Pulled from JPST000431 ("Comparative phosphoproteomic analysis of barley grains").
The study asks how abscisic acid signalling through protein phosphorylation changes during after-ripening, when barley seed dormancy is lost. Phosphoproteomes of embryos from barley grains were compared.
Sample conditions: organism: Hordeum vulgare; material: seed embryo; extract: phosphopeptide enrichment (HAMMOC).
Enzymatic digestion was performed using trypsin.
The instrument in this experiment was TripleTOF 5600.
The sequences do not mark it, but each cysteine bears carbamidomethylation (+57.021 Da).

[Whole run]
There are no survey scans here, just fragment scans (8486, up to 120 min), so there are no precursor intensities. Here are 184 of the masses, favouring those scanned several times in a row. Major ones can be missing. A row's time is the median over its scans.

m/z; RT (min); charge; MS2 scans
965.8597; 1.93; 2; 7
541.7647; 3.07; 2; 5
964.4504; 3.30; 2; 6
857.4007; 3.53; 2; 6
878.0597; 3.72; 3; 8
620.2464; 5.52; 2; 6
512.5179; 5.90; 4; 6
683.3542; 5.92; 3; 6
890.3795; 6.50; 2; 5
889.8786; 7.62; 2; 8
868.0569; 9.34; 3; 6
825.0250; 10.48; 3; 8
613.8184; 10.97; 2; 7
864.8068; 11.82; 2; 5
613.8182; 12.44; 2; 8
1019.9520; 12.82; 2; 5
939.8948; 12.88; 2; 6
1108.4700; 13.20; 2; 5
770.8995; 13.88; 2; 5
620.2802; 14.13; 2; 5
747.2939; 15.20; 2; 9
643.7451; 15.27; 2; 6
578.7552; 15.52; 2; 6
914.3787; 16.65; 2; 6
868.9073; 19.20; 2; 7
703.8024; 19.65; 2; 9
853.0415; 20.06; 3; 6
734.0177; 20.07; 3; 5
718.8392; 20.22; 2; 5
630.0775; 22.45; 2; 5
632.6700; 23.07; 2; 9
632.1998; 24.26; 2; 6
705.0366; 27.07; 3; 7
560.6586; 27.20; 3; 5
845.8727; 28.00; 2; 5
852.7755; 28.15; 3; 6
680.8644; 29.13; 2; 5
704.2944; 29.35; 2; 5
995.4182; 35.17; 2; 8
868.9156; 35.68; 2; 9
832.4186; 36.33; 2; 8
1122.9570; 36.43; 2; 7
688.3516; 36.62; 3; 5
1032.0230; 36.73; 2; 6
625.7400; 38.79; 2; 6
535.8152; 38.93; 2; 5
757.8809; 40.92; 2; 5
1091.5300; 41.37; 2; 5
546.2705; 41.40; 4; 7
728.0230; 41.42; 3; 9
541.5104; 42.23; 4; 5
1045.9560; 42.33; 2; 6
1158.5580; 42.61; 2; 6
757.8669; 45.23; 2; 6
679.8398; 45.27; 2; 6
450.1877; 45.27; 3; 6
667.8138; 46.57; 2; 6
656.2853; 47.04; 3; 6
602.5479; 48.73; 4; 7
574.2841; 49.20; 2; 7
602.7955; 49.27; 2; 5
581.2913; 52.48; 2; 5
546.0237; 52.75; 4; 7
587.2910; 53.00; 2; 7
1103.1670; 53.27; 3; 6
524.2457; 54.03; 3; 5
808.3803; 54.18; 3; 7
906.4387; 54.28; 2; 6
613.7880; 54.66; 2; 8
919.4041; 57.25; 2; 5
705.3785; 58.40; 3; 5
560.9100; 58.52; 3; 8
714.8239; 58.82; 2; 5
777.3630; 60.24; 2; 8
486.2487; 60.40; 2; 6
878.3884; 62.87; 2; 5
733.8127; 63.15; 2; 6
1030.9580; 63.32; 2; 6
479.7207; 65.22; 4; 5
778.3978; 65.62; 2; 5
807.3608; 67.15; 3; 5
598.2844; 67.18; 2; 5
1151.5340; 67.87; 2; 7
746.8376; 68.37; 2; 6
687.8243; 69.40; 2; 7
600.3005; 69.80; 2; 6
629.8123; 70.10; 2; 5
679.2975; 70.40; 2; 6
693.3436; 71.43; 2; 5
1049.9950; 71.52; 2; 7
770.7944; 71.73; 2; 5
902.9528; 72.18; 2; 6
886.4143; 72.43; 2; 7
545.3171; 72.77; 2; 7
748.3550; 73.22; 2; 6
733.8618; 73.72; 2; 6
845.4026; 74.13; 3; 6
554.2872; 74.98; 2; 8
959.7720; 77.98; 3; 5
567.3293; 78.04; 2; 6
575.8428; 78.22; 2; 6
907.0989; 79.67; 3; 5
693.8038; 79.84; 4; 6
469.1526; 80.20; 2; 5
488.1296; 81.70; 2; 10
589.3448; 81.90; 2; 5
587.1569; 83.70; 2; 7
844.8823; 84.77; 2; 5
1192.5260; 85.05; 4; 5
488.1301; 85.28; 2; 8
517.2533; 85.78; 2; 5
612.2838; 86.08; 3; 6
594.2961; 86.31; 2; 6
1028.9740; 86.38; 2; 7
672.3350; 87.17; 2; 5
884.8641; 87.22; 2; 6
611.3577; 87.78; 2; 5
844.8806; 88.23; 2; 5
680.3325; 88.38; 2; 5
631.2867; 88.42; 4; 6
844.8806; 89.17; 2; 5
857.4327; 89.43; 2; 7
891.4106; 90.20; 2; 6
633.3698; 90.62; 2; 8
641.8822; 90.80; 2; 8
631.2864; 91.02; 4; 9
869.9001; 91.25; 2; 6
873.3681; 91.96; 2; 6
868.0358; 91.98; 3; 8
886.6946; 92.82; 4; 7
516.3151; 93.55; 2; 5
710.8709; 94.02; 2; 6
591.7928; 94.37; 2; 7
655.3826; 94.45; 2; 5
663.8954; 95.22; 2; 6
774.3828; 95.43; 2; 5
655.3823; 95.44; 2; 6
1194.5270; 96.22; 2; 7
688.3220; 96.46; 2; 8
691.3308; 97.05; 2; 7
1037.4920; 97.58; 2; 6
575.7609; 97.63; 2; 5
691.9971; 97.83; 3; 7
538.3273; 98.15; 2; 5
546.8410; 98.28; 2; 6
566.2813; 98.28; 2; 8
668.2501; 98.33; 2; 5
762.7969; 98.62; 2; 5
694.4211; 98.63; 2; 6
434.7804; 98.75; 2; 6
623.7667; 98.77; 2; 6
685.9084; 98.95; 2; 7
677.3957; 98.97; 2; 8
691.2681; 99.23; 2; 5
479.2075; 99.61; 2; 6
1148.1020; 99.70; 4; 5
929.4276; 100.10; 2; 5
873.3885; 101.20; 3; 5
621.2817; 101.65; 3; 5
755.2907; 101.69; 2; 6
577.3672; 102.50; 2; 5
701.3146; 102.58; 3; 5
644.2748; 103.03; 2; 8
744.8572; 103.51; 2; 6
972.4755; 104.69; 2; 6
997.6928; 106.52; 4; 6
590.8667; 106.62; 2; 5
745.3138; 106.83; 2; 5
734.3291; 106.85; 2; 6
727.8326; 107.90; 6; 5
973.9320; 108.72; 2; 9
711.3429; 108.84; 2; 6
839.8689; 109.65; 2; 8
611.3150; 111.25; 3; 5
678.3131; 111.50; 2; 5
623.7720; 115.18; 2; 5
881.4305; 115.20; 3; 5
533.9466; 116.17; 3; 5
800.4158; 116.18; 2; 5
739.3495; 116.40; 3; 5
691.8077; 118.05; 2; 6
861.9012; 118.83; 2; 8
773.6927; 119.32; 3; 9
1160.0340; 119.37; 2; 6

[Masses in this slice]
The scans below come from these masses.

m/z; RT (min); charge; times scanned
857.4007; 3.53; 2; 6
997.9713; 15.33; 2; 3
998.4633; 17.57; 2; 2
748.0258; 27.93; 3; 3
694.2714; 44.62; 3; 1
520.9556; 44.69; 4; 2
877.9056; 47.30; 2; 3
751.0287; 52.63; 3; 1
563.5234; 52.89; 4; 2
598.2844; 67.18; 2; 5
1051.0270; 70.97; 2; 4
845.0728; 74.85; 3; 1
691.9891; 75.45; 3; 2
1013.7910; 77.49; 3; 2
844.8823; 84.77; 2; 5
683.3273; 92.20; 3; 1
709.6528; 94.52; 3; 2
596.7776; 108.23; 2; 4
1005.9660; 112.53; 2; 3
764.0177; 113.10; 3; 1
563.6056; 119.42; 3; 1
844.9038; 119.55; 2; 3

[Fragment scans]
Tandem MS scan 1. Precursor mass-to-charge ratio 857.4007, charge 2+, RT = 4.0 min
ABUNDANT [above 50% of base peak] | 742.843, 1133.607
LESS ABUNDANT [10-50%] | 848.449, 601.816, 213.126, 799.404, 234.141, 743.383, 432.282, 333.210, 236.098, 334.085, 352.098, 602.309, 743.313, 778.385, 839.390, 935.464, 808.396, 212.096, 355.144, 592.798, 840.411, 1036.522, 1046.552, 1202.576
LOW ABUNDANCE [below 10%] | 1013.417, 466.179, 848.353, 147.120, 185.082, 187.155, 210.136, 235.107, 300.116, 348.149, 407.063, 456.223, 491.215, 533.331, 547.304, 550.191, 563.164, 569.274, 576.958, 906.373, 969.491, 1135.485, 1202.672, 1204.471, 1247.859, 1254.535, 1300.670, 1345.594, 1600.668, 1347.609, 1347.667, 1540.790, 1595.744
Peak labels: {"y14²⁺": 742.84, "y11": 1133.61, "y12-H3PO4²⁺": 601.82, "y2": 234.14, "y4": 432.28, "y3": 333.21, "precursor-H3PO4²⁺": 808.40, "y5": 547.30, "internal PSS[Phospho]PT": 550.19}
Likeliest peptide: GTAPSS[Phospho]PTSTSLDVVSK
Confidence: 85%
Other possibilities: GTAPS[Phospho]SPTSTSLDVVSK [5%]

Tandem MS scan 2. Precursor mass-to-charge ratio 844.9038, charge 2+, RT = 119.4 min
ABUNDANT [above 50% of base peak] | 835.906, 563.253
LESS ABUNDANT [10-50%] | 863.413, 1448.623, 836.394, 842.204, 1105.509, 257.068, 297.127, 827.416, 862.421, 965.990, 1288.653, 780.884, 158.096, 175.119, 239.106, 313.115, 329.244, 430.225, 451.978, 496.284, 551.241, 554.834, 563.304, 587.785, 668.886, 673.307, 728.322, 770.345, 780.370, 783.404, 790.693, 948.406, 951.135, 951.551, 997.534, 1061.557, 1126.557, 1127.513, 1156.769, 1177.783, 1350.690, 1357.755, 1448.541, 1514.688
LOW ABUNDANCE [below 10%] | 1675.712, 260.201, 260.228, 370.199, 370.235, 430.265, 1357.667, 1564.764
Peak labels: {"precursor-H2O²⁺": 835.91, "y4": 563.25, "precursor-NH3²⁺": 836.39, "y9": 1105.51, "b7": 827.42, "y7": 862.42, "y1": 175.12, "y13²⁺": 780.37, "b10": 1126.56, "b13": 1514.69, "y11-NH3": 1357.67}
Likeliest peptide: EGQLRQDLADCVER
Confidence: 90%

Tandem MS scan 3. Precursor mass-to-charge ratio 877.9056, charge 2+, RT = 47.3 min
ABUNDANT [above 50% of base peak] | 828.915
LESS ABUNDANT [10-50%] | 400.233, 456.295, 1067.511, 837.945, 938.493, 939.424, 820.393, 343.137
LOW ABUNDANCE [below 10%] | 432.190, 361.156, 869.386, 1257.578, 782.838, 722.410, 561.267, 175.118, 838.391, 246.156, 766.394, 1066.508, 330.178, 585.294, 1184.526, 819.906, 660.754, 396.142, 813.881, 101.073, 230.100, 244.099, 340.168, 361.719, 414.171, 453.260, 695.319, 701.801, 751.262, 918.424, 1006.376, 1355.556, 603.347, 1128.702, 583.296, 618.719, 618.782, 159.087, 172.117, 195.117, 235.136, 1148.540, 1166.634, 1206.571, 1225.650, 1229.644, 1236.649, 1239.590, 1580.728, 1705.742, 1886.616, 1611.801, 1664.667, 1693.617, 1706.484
Peak labels: {"precursor-H3PO4²⁺": 828.92, "y3": 400.23, "y6": 820.39, "b3-H2O": 343.14, "b4": 432.19, "b3": 361.16, "precursor-NH3²⁺": 869.39, "b11-H3PO4": 1257.58, "y6-H3PO4": 722.41, "y1": 175.12, "imm Q": 101.07, "b4-H2O": 414.17, "b11": 1355.56, "y10-H3PO4": 1225.65, "y12": 1580.73}
Likeliest peptide: SSWAFLNEPRS[Phospho]PQR
Confidence: 90%

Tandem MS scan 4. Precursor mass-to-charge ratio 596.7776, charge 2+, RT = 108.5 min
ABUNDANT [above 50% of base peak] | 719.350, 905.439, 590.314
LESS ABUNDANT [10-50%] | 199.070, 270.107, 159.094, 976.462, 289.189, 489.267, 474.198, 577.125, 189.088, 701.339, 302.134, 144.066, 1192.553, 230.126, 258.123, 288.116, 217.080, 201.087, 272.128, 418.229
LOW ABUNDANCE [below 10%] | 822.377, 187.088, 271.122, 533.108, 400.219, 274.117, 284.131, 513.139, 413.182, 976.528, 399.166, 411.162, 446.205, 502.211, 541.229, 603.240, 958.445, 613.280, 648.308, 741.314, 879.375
Peak labels: {"y7": 719.35, "y8": 905.44, "y6": 590.31, "b2-H2O": 199.07, "b3-H2O": 270.11, "imm W": 159.09, "y9": 976.46, "y3": 289.19, "y5": 489.27, "b4": 474.20, "a2": 189.09, "y7-H2O": 701.34, "internal ETA": 302.13, "precursor": 1192.55, "internal AW": 258.12, "b3": 288.12, "b2": 217.08, "internal AE": 201.09, "y4": 418.23, "y4-H2O": 400.22, "a4": 446.21, "b5": 603.24, "y9-H2O": 958.45}
Likeliest peptide: DTAWETAEAAK
Confidence: 99%

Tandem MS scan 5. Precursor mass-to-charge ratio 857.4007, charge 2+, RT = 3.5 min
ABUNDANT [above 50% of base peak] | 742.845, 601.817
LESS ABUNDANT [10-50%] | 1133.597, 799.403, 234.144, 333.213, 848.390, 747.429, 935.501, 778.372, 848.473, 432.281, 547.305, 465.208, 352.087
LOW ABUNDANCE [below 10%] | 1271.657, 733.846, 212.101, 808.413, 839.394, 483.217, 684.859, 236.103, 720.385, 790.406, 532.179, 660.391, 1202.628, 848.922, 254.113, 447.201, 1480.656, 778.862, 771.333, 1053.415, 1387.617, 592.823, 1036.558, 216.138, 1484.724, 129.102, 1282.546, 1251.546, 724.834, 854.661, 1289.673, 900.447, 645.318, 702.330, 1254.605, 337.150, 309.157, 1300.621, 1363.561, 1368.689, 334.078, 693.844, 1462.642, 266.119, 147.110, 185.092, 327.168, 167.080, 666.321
The same precursor as scan 1. Recurring here: that scan's y2, y3, y4, y5, y11 and y14²⁺.
Peak labels: {"y14²⁺": 742.85, "y12-H3PO4²⁺": 601.82, "y11": 1133.60, "y2": 234.14, "y3": 333.21, "precursor-H2O²⁺": 848.39, "y7": 747.43, "y9": 935.50, "y15²⁺": 778.37, "y8": 848.47, "y4": 432.28, "y5": 547.31, "y14-H2O²⁺": 733.85, "b3-H2O": 212.10, "precursor-H3PO4²⁺": 808.41, "b6-H3PO4": 483.22, "y6": 660.39, "y12-H3PO4": 1202.63, "b15": 1480.66, "y13": 1387.62, "y10": 1036.56, "y2-H2O": 216.14, "y1-H2O": 129.10, "y13-H3PO4": 1289.67, "b4-H2O": 309.16, "y12": 1300.62, "b14-H2O": 1363.56, "b15-H2O": 1462.64, "internal PS": 185.09, "b4": 327.17, "internal PS-H2O": 167.08}
Likeliest peptide: GTAPSS[Phospho]PTSTSLDVVSK
Confidence: 98%

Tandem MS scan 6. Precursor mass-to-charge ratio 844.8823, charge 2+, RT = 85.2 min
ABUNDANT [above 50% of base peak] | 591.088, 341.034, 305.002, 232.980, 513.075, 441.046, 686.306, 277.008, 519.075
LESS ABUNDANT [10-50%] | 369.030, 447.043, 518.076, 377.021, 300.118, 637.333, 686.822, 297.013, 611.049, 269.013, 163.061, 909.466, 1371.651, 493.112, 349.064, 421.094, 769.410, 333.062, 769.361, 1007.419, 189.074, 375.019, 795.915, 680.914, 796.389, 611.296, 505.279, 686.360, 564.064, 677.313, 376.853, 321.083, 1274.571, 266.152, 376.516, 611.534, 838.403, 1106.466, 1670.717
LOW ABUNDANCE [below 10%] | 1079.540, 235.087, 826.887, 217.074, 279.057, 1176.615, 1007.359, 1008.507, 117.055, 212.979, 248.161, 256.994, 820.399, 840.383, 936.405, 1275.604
Peak labels: {"y13²⁺": 686.31, "b3-H2O": 300.12, "y13-H3PO4²⁺": 637.33, "y13": 1371.65, "y9": 1007.42, "y13-H2O²⁺": 677.31, "y12": 1274.57, "y8-H3PO4": 838.40, "y10": 1106.47, "y11-H3PO4": 1079.54, "y12-H3PO4": 1176.62, "y10-H3PO4": 1008.51, "y2": 248.16}
Likeliest peptide: [Acetyl]-SSTPPAVAS[Phospho]PASEHTK
Confidence: 85%

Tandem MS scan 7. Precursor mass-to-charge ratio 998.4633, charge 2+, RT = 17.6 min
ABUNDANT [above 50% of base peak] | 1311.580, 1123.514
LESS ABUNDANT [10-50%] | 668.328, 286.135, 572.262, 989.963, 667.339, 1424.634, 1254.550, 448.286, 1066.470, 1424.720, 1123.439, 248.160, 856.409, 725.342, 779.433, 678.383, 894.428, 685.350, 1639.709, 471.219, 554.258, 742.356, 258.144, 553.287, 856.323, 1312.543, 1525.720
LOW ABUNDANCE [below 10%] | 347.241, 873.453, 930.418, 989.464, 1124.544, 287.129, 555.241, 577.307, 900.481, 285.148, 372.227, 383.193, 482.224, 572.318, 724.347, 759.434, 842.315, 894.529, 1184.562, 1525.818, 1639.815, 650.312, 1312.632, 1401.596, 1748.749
Peak labels: {"y13": 1311.58, "y11": 1123.51, "b7-NH3": 668.33, "b3": 286.14, "b6": 572.26, "precursor-NH3²⁺": 989.96, "b7-H2O": 667.34, "y14": 1424.63, "y12": 1254.55, "y10": 1066.47, "y2": 248.16, "b8-NH3": 725.34, "y8": 894.43, "b7": 685.35, "y16": 1639.71, "b5": 471.22, "b6-H2O": 554.26, "b8": 742.36, "a3": 258.14, "y15": 1525.72, "b10": 930.42, "precursor-H2O²⁺": 989.46, "b6-NH3": 555.24, "y5": 577.31, "b8-H2O": 724.35, "b15-H2O": 1401.60, "b18": 1748.75}
Likeliest peptide: DAVANTLGMGGDN[Deamidated]TTETVTK
Confidence: 85%

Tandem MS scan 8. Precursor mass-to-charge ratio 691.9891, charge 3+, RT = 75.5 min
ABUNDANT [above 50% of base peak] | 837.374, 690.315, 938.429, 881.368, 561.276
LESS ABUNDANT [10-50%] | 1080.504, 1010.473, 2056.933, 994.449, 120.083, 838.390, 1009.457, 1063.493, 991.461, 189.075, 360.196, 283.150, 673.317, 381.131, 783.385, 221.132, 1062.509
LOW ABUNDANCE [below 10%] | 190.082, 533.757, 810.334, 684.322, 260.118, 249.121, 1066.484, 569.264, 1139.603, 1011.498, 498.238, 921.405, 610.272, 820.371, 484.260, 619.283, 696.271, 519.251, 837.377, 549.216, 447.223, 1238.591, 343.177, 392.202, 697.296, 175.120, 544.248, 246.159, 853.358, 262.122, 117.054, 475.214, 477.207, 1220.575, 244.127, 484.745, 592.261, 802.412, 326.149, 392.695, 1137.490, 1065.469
Peak labels: {"y6": 690.32, "y8": 938.43, "b8": 881.37, "y5": 561.28, "y10": 1080.50, "b9": 994.45, "imm F": 120.08, "y9": 1009.46, "y10-NH3": 1063.49, "y9-H2O": 991.46, "y3": 360.20, "b3-H3PO4": 283.15, "b3": 381.13, "b8-H3PO4": 783.39, "y10-H2O": 1062.51, "b7": 810.33, "b13-NH3²⁺": 684.32, "internal TF": 249.12, "b12-H3PO4": 1139.60, "y8-NH3": 921.41, "y7-NH3": 820.37, "b10-H3PO4²⁺": 484.26, "b12²⁺": 619.28, "y7": 837.38, "b5": 549.22, "y4": 447.22, "y3-NH3": 343.18, "b8-H3PO4²⁺": 392.20, "y1": 175.12, "y5-NH3": 544.25, "y2": 246.16, "internal AAT": 244.13, "b10": 1065.47}
Likeliest peptide: GRS[Phospho]PAFNALAATFENSNAR
Confidence: 99%

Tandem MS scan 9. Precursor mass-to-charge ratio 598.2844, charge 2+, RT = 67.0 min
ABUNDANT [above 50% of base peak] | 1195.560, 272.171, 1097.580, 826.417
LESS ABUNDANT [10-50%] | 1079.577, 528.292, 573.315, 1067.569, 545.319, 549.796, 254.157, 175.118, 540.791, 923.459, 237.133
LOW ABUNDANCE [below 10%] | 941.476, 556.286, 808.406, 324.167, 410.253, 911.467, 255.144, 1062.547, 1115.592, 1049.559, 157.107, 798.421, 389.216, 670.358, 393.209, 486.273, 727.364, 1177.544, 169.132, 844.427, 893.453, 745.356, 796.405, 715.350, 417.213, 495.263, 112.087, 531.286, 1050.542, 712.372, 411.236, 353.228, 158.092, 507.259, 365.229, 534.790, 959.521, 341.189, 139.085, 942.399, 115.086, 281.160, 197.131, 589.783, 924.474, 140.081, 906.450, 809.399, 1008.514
Peak labels: {"precursor": 1195.56, "y2": 272.17, "b8-H3PO4": 826.42, "b5": 573.32, "a5": 545.32, "b2": 254.16, "y1": 175.12, "b9-H3PO4": 923.46, "b2-NH3": 237.13, "y9-H3PO4": 941.48, "b5-NH3": 556.29, "b4": 410.25, "y2-NH3": 255.14, "y1-H2O": 157.11, "b6": 670.36, "y8-H3PO4": 844.43, "y7-H3PO4": 745.36, "internal PVGY": 417.21, "imm R-NH3": 112.09, "b3": 353.23, "y1-NH3": 158.09, "y3-H3PO4": 341.19, "y8": 942.40, "precursor-NH3²⁺": 589.78}
Likeliest peptide: RPVGYPSS[Phospho]PR
Confidence: 95%

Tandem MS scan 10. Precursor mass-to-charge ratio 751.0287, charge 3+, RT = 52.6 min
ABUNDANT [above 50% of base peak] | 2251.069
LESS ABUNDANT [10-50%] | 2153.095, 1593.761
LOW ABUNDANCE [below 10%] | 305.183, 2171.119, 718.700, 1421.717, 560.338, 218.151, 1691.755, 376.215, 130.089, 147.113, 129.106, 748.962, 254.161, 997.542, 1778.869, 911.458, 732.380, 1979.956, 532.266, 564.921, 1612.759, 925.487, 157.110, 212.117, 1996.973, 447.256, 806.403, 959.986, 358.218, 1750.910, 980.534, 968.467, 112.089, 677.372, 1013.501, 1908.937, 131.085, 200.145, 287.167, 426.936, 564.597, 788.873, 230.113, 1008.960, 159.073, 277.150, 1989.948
Peak labels: {"precursor": 2251.07, "b16-H3PO4": 1593.76, "y3": 305.18, "b14-H3PO4": 1421.72, "y6": 560.34, "y2": 218.15, "b16": 1691.76, "y4": 376.22, "y1": 147.11, "b2": 254.16, "b8": 997.54, "y8": 732.38, "y21-H3PO4": 1996.97, "y5": 447.26, "b8-NH3": 980.53, "b20-H3PO4²⁺": 968.47, "y3-H2O": 287.17, "b15²⁺": 788.87, "internal AAS": 230.11, "b20-NH3²⁺": 1008.96}
Likeliest peptide: RPPPQQHRPSGGGS[Phospho]GDLAASAK
Confidence: 50%
Other possibilities: RPPPQQHRPS[Phospho]GGGSGDLAASAK [50%]

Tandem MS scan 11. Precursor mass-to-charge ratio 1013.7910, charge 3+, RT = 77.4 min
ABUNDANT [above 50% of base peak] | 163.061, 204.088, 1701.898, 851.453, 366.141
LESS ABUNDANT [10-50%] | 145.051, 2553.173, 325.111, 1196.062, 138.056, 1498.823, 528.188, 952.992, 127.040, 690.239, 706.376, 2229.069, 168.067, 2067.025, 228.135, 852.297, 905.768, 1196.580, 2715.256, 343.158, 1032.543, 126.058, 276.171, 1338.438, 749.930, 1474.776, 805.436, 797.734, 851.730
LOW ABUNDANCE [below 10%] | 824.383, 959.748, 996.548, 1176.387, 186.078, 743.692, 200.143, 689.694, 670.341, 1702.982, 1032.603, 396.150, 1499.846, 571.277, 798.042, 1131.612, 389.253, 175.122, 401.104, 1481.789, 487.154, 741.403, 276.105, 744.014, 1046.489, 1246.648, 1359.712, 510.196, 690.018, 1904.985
Peak labels: {"oxonium HexNAc": 204.09, "Y1": 1701.90, "Y1²⁺": 851.45, "oxonium HexHexNAc": 366.14, "Y5²⁺": 1196.06, "oxonium HexNAc fragment": 138.06, "Y0": 1498.82, "oxonium Hex2HexNAc": 528.19, "Y2²⁺": 952.99, "Y4": 2229.07, "oxonium HexNAc-2H2O": 168.07, "Y3": 2067.03, "b2": 228.14, "b3": 343.16, "y2": 276.17, "Y5³⁺": 797.73, "b9": 996.55, "oxonium HexNAc-H2O": 186.08, "Y4³⁺": 743.69, "a2": 200.14, "Y3³⁺": 689.69, "b6": 670.34, "b5": 571.28, "y3": 389.25, "y1": 175.12, "Y2": 1904.99}
Likeliest peptide: NLDLDVNLVN[Glycan:HexNAc2Hex7]ITR
Confidence: 90%

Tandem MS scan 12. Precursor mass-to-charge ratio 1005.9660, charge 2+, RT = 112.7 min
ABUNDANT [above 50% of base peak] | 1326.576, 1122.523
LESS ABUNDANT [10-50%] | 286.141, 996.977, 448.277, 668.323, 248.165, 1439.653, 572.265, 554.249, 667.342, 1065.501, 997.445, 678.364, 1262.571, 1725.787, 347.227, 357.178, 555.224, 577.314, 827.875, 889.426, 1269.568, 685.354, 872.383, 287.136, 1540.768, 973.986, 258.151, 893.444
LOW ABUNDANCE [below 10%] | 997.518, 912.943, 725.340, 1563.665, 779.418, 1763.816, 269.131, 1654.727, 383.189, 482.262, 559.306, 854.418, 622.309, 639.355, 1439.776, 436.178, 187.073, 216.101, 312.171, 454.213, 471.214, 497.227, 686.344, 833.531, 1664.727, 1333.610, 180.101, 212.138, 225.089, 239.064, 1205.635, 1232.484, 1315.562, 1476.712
Compared with scan 7, the neutral mass is about 15.01 Da heavier. Recurring here: scan 7's b3, b5, b6, b7, y2 and y5. Shifted by that mass: that scan's y12 to 1269.57, y13 to 1326.58, y14 to 1439.65, y16 to 1654.73.
Peak labels: {"y13": 1326.58, "y11": 1122.52, "b3": 286.14, "precursor-H2O²⁺": 996.98, "y4": 448.28, "b7-NH3": 668.32, "y2": 248.17, "y14": 1439.65, "b6": 572.27, "b6-H2O": 554.25, "b7-H2O": 667.34, "y10": 1065.50, "precursor-NH3²⁺": 997.45, "y6": 678.36, "y17": 1725.79, "y3": 347.23, "b4": 357.18, "y5": 577.31, "y16²⁺": 827.88, "b9": 889.43, "y12": 1269.57, "b7": 685.35, "b9-NH3": 872.38, "internal ANT": 287.14, "y8": 893.44, "y18²⁺": 912.94, "b8-NH3": 725.34, "b16": 1563.67, "y7": 779.42, "y16": 1654.73, "y5-H2O": 559.31, "b2": 187.07, "b5": 471.21, "b17": 1664.73, "b14-H2O": 1315.56, "y15-CH4SO": 1476.71}
Likeliest peptide: DAVANTLGM[Oxidation]GGDNTTETVTK
Confidence: 99%

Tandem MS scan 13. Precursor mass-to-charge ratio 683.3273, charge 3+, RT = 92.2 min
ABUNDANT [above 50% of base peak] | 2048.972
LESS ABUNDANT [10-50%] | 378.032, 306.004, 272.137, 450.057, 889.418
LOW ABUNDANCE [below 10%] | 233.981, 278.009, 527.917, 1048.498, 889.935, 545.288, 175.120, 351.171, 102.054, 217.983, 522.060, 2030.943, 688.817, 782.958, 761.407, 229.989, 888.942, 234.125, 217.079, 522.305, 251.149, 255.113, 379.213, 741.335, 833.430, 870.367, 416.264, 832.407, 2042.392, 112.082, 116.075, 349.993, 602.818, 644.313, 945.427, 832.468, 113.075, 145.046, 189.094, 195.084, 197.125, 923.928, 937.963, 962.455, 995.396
Peak labels: {"b2": 272.14, "y9": 1048.50, "y1": 175.12, "b6²⁺": 351.17, "imm E": 102.05, "b2-NH3": 255.11, "b7-NH3": 741.34, "b8-NH3": 870.37, "y3": 416.26}
Likeliest peptide: RN[Deamidated]SRGEGEISEASEEQIR
Confidence: 80%

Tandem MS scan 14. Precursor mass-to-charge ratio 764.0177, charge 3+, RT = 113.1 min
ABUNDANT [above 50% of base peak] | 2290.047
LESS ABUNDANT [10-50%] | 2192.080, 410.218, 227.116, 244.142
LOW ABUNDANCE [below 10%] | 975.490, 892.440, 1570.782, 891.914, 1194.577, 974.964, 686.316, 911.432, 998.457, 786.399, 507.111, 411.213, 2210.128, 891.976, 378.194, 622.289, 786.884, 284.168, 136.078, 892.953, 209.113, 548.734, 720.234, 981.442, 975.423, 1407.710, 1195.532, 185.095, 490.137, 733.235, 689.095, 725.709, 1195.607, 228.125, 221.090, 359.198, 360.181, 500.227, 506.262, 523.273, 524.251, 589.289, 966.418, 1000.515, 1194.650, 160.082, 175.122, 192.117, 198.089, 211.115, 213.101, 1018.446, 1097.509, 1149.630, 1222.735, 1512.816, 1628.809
Peak labels: {"b4-H3PO4": 410.22, "b2-NH3": 227.12, "b2": 244.14, "y14": 1570.78, "y16²⁺": 891.91, "y11": 1194.58, "y18-H3PO4²⁺": 974.96, "y6": 686.32, "y8": 911.43, "y9": 998.46, "b6-H3PO4": 622.29, "imm Y": 136.08, "b9²⁺": 548.73, "y9-NH3": 981.44, "y17²⁺": 975.42, "y13": 1407.71, "y5": 523.27, "y11-NH3²⁺": 589.29, "y17-H2O²⁺": 966.42}
Likeliest peptide: SRPS[Phospho]PDYGRPVSPQYGAYGR
Confidence: 99%

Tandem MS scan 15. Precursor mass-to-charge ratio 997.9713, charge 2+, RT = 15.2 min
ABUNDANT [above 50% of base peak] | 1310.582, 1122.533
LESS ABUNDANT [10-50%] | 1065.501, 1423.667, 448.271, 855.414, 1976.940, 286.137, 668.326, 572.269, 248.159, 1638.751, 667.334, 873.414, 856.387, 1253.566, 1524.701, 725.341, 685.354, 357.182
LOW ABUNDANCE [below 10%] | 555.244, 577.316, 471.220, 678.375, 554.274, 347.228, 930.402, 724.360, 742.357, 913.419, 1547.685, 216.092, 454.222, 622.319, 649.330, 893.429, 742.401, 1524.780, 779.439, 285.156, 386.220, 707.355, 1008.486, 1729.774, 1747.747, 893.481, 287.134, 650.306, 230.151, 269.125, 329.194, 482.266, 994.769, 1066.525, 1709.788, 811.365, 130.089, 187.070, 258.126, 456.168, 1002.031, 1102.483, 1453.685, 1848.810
Compared with scan 7, the neutral mass is about 0.98 Da lighter. Recurring here: scan 7's b3, b5, b6, b7, y2 and y5. Moved by the same mass: that scan's b18 to 1747.75, y10 to 1065.50, y11 to 1122.53, y12 to 1253.57, y13 to 1310.58.
Peak labels: {"y13": 1310.58, "y11": 1122.53, "y10": 1065.50, "y14": 1423.67, "y4": 448.27, "y17²⁺": 855.41, "b3": 286.14, "b7-NH3": 668.33, "b6": 572.27, "y2": 248.16, "y16": 1638.75, "b7-H2O": 667.33, "b9": 873.41, "b9-NH3": 856.39, "y12": 1253.57, "y15": 1524.70, "b8-NH3": 725.34, "b7": 685.35, "b4": 357.18, "b6-NH3": 555.24, "y5": 577.32, "b5": 471.22, "y6": 678.38, "y3": 347.23, "b8-H2O": 724.36, "b10-NH3": 913.42, "b16": 1547.69, "internal VAN": 285.16, "y9": 1008.49, "b18-H2O": 1729.77, "b18": 1747.75, "internal ANT": 287.13, "y2-H2O": 230.15, "internal ANT-H2O": 269.13, "y17": 1709.79, "y16-NH3²⁺": 811.37, "b2": 187.07, "b12": 1102.48, "b19": 1848.81}
Likeliest peptide: DAVANTLGMGGDNTTETVTK
Confidence: 99%

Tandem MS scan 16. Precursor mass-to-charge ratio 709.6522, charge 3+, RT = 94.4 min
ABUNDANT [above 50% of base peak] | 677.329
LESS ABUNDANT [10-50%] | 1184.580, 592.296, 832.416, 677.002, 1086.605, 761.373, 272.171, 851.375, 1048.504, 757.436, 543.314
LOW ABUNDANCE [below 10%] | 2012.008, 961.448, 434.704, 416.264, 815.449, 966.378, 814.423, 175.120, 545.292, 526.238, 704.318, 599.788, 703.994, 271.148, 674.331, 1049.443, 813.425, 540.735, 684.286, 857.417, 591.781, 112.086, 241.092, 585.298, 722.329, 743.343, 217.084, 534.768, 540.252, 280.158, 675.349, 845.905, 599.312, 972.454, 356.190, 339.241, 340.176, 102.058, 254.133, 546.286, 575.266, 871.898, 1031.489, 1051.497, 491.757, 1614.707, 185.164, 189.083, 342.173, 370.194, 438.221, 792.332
Peak labels: {"y7": 832.42, "precursor-H3PO4³⁺": 677.00, "y6": 761.37, "y9": 1048.50, "y8": 961.45, "b8-H3PO4²⁺": 434.70, "y3": 416.26, "b8": 966.38, "y1": 175.12, "b2": 271.15, "y12²⁺": 674.33, "imm R-NH3": 112.09, "b10-H3PO4²⁺": 534.77, "b3-H3PO4": 340.18}
Likeliest peptide: RNS[Phospho]RGEGEISEASEEQIR
Confidence: 99%

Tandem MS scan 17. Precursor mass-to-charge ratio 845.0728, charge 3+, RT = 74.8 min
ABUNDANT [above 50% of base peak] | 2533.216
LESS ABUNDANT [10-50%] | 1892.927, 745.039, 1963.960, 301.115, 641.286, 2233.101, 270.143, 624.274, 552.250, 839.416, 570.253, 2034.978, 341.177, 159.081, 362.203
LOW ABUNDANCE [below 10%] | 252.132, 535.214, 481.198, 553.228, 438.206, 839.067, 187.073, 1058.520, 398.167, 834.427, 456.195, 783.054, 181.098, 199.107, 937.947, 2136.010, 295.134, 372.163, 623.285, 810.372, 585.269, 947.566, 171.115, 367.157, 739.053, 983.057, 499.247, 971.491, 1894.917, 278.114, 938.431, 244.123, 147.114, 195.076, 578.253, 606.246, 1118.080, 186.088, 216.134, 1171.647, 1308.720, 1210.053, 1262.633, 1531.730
Peak labels: {"precursor": 2533.22, "y18": 1892.93, "y22³⁺": 745.04, "y19": 1963.96, "b3": 301.12, "b7": 641.29, "y22": 2233.10, "internal PTA": 270.14, "b7-NH3": 624.27, "b6-H2O": 552.25, "y16-NH3²⁺": 839.42, "b6": 570.25, "y20": 2034.98, "y3": 362.20, "internal PTA-H2O": 252.13, "b5-H2O": 481.20, "b6-NH3": 553.23, "precursor-H2O³⁺": 839.07, "b2": 187.07, "y10": 1058.52, "b4": 398.17, "y8": 834.43, "y23³⁺": 783.05, "internal PT-H2O": 181.10, "internal PT": 199.11, "y18-H2O²⁺": 937.95, "y21": 2136.01, "b7-H2O": 623.29, "y9": 971.49, "y1": 147.11, "internal AN": 186.09}
Likeliest peptide: DANPTAAPTSGNQHLSHGSSQLSQK
Confidence: 90%

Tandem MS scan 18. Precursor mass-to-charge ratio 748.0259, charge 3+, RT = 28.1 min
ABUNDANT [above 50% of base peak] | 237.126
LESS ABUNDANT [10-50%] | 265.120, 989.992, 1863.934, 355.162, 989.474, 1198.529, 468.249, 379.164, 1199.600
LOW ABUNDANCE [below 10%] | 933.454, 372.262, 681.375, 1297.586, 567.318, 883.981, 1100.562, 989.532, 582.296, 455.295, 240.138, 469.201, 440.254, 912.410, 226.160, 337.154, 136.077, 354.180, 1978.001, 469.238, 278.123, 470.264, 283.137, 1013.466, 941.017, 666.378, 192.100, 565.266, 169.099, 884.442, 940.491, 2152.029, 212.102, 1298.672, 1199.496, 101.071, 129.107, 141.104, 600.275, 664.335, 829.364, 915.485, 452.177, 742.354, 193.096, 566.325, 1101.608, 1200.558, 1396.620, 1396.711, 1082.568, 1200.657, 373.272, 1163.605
Peak labels: {"a2": 237.13, "b2": 265.12, "y17": 1863.93, "internal PAAD": 355.16, "y18²⁺": 989.47, "y10": 1198.53, "internal PAADL": 468.25, "b3": 379.16, "y3": 372.26, "y11": 1297.59, "internal PAADLV": 567.32, "y10-H3PO4": 1100.56, "y4-H3PO4": 455.30, "y7": 912.41, "imm Y": 136.08, "internal NPAA": 354.18, "y8": 1013.47, "internal PA": 169.10, "y18-H3PO4²⁺": 940.49, "internal NP": 212.10, "y12-H3PO4": 1298.67, "imm Q": 101.07, "internal PA-CO": 141.10, "b6-H2O": 600.28, "b8-NH3": 829.36, "y8-H3PO4": 915.49, "precursor-NH3³⁺": 742.35}
Likeliest peptide: TYNPAADLVVGQTTEET[Phospho]PKK
Confidence: 90%

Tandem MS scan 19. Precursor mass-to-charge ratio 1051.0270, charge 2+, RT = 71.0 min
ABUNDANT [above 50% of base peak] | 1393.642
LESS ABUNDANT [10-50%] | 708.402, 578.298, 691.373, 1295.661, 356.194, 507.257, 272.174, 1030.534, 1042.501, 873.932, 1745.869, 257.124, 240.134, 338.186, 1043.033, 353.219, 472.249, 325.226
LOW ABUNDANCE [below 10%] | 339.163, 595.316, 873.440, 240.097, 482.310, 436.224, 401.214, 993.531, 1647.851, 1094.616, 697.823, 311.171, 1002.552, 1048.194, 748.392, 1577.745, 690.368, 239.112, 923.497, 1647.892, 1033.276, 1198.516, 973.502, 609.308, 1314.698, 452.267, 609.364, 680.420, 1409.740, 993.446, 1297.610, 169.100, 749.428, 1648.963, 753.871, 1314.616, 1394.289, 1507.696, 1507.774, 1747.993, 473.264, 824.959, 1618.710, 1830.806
Peak labels: {"y12": 1393.64, "b7": 708.40, "b6-NH3": 578.30, "b7-NH3": 691.37, "y12-H3PO4": 1295.66, "b3": 356.19, "b5-NH3": 507.26, "y2": 272.17, "y9": 1030.53, "precursor-NH3²⁺": 1042.50, "y16": 1745.87, "b2": 257.12, "internal PAA": 240.13, "b3-H2O": 338.19, "internal PAAI": 353.22, "y4": 472.25, "b3-NH3": 339.16, "b6": 595.32, "y16²⁺": 873.44, "b2-NH3": 240.10, "b4-NH3": 436.22, "y3": 401.21, "y6": 748.39, "y14": 1577.75, "b2-H2O": 239.11, "y16-H3PO4": 1647.89, "y13²⁺": 753.87}
Likeliest peptide: QQVPAAIPVS[Phospho]PANYIAEPR
Confidence: 99%

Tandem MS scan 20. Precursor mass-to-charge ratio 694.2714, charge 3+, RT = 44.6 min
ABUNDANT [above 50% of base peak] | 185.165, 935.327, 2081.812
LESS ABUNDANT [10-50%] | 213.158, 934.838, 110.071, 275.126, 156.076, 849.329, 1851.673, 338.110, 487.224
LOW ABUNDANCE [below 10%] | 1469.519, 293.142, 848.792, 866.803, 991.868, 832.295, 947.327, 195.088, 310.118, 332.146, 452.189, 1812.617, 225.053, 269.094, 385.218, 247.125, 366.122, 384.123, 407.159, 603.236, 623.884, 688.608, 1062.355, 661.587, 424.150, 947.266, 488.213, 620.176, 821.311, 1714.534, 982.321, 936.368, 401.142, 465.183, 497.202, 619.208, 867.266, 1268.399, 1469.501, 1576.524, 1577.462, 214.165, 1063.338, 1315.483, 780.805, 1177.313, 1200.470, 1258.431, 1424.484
Peak labels: {"a2": 185.17, "b2": 213.16, "y18²⁺": 934.84, "imm H": 110.07, "y2-H2O": 275.13, "y1": 156.08, "y4": 487.22, "y16²⁺": 848.79, "y7": 832.30, "y8": 947.33, "internal GHH": 332.15, "precursor-NH3³⁺": 688.61, "y9": 1062.36}
Likeliest peptide: VIGDGGNPDGHDDDDDGHHH
Confidence: 90%

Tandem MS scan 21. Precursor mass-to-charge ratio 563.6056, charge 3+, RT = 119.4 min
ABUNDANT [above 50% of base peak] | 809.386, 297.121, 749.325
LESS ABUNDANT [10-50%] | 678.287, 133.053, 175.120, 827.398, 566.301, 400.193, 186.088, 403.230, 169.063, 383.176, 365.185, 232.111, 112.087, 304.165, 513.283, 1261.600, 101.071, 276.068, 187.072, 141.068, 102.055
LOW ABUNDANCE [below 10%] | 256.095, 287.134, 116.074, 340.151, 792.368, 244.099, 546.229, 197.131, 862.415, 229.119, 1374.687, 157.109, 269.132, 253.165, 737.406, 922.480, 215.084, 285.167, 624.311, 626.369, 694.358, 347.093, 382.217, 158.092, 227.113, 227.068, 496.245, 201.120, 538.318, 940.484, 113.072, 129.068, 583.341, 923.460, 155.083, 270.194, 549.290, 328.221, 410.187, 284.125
The same neutral mass as scan 2, in a different charge state and at about the same time. Shared peaks include that scan's b7, y1 and y7.
Peak labels: {"b7-H2O": 809.39, "b3-H2O": 297.12, "y6": 749.33, "y5": 678.29, "y1": 175.12, "b7": 827.40, "b5-H2O": 566.30, "internal RQD": 400.19, "internal GQ": 186.09, "y3": 403.23, "b2-H2O": 169.06, "imm R-NH3": 112.09, "y2": 304.17, "internal LRQD": 513.28, "y10": 1261.60, "imm Q": 101.07, "internal DC": 276.07, "b2": 187.07, "a1": 102.06, "a3": 287.13, "y4-NH3": 546.23, "y7": 862.42, "internal DL": 229.12, "y11": 1374.69, "y1-H2O": 157.11, "b8-H2O": 922.48, "internal RQ": 285.17, "b6-H2O": 694.36, "y1-NH3": 158.09, "b8": 940.48, "b8-NH3": 923.46, "internal LR": 270.19}
Likeliest peptide: EGQLRQDLADCVER
Confidence: 99%

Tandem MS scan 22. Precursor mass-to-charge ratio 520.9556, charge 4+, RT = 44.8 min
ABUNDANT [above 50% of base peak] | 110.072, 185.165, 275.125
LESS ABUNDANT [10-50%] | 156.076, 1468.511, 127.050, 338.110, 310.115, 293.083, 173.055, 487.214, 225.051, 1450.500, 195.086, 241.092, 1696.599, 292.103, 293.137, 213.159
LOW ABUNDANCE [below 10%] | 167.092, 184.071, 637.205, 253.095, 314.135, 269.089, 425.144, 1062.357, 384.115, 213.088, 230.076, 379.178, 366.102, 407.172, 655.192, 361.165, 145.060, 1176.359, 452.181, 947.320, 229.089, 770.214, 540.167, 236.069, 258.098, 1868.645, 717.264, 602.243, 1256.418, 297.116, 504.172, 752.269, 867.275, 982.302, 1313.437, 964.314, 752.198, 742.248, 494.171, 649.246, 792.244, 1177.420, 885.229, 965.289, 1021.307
Same neutral mass as scan 20, at another charge and at about the same time. Shared peaks include scan 20's b2, y1, y4, y8 and y9.
Peak labels: {"imm H": 110.07, "a2": 185.17, "y2-H2O": 275.13, "y1": 156.08, "y13": 1468.51, "internal DGH": 310.12, "internal GD": 173.06, "y4": 487.21, "y13-H2O": 1450.50, "internal GH": 195.09, "y16": 1696.60, "y2": 293.14, "b2": 213.16, "internal GH-CO": 167.09, "internal HD": 253.10, "internal DGHD": 425.14, "y9": 1062.36, "internal PD": 213.09, "internal GDG": 230.08, "internal GD-CO": 145.06, "y8": 947.32, "y18": 1868.65, "y6": 717.26, "y5": 602.24, "y11": 1256.42}
Likeliest peptide: VIGDGGNPDGHDDDDDGHHH
Confidence: 99%

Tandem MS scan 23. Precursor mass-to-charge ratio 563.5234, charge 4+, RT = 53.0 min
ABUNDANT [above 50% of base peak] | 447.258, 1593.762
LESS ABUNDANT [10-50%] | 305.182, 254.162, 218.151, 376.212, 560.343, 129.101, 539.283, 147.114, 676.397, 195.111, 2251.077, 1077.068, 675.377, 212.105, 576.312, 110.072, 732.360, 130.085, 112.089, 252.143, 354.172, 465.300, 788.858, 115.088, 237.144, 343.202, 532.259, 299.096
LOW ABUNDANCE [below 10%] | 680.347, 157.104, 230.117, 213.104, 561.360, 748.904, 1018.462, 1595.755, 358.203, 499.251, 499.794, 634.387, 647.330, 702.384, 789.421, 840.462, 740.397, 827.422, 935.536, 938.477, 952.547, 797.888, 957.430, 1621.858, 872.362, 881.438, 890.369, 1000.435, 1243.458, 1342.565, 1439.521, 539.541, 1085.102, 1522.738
Peak labels: {"y5": 447.26, "b16-H3PO4": 1593.76, "y3": 305.18, "b2": 254.16, "y2": 218.15, "y6": 560.34, "y1-H2O": 129.10, "b9-NH3²⁺": 539.28, "y1": 147.11, "precursor": 2251.08, "y7": 675.38, "imm H": 110.07, "y1-NH3": 130.09, "imm R-NH3": 112.09, "b15²⁺": 788.86, "y4-H2O": 358.20}
Likeliest peptide: RPPPQQHRPS[Phospho]GGGSGDLAASAK
Confidence: 50%
Other possibilities: RPPPQQHRPSGGGS[Phospho]GDLAASAK [40%]

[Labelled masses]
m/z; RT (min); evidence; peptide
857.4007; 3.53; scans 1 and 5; GTAPSS[Phospho]PTSTSLDVVSK
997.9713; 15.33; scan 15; DAVANTLGMGGDNTTETVTK
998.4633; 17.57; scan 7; DAVANTLGMGGDN[Deamidated]TTETVTK
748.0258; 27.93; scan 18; TYNPAADLVVGQTTEET[Phospho]PKK
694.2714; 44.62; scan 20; VIGDGGNPDGHDDDDDGHHH
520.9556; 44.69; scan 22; VIGDGGNPDGHDDDDDGHHH
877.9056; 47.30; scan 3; SSWAFLNEPRS[Phospho]PQR
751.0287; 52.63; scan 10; RPPPQQHRPSGGGS[Phospho]GDLAASAK (site uncertain)
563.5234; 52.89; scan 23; RPPPQQHRPS[Phospho]GGGSGDLAASAK (site uncertain)
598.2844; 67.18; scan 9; RPVGYPSS[Phospho]PR
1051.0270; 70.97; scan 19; QQVPAAIPVS[Phospho]PANYIAEPR
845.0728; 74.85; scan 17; DANPTAAPTSGNQHLSHGSSQLSQK
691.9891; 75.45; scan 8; GRS[Phospho]PAFNALAATFENSNAR
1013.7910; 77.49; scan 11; NLDLDVNLVN[Glycan:HexNAc2Hex7]ITR
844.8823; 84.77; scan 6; [Acetyl]-SSTPPAVAS[Phospho]PASEHTK
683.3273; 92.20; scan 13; RN[Deamidated]SRGEGEISEASEEQIR (uncertain)
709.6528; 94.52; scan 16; RNS[Phospho]RGEGEISEASEEQIR
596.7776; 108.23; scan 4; DTAWETAEAAK
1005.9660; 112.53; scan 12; DAVANTLGM[Oxidation]GGDNTTETVTK
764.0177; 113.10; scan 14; SRPS[Phospho]PDYGRPVSPQYGAYGR
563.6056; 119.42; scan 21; EGQLRQDLADCVER
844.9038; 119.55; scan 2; EGQLRQDLADCVER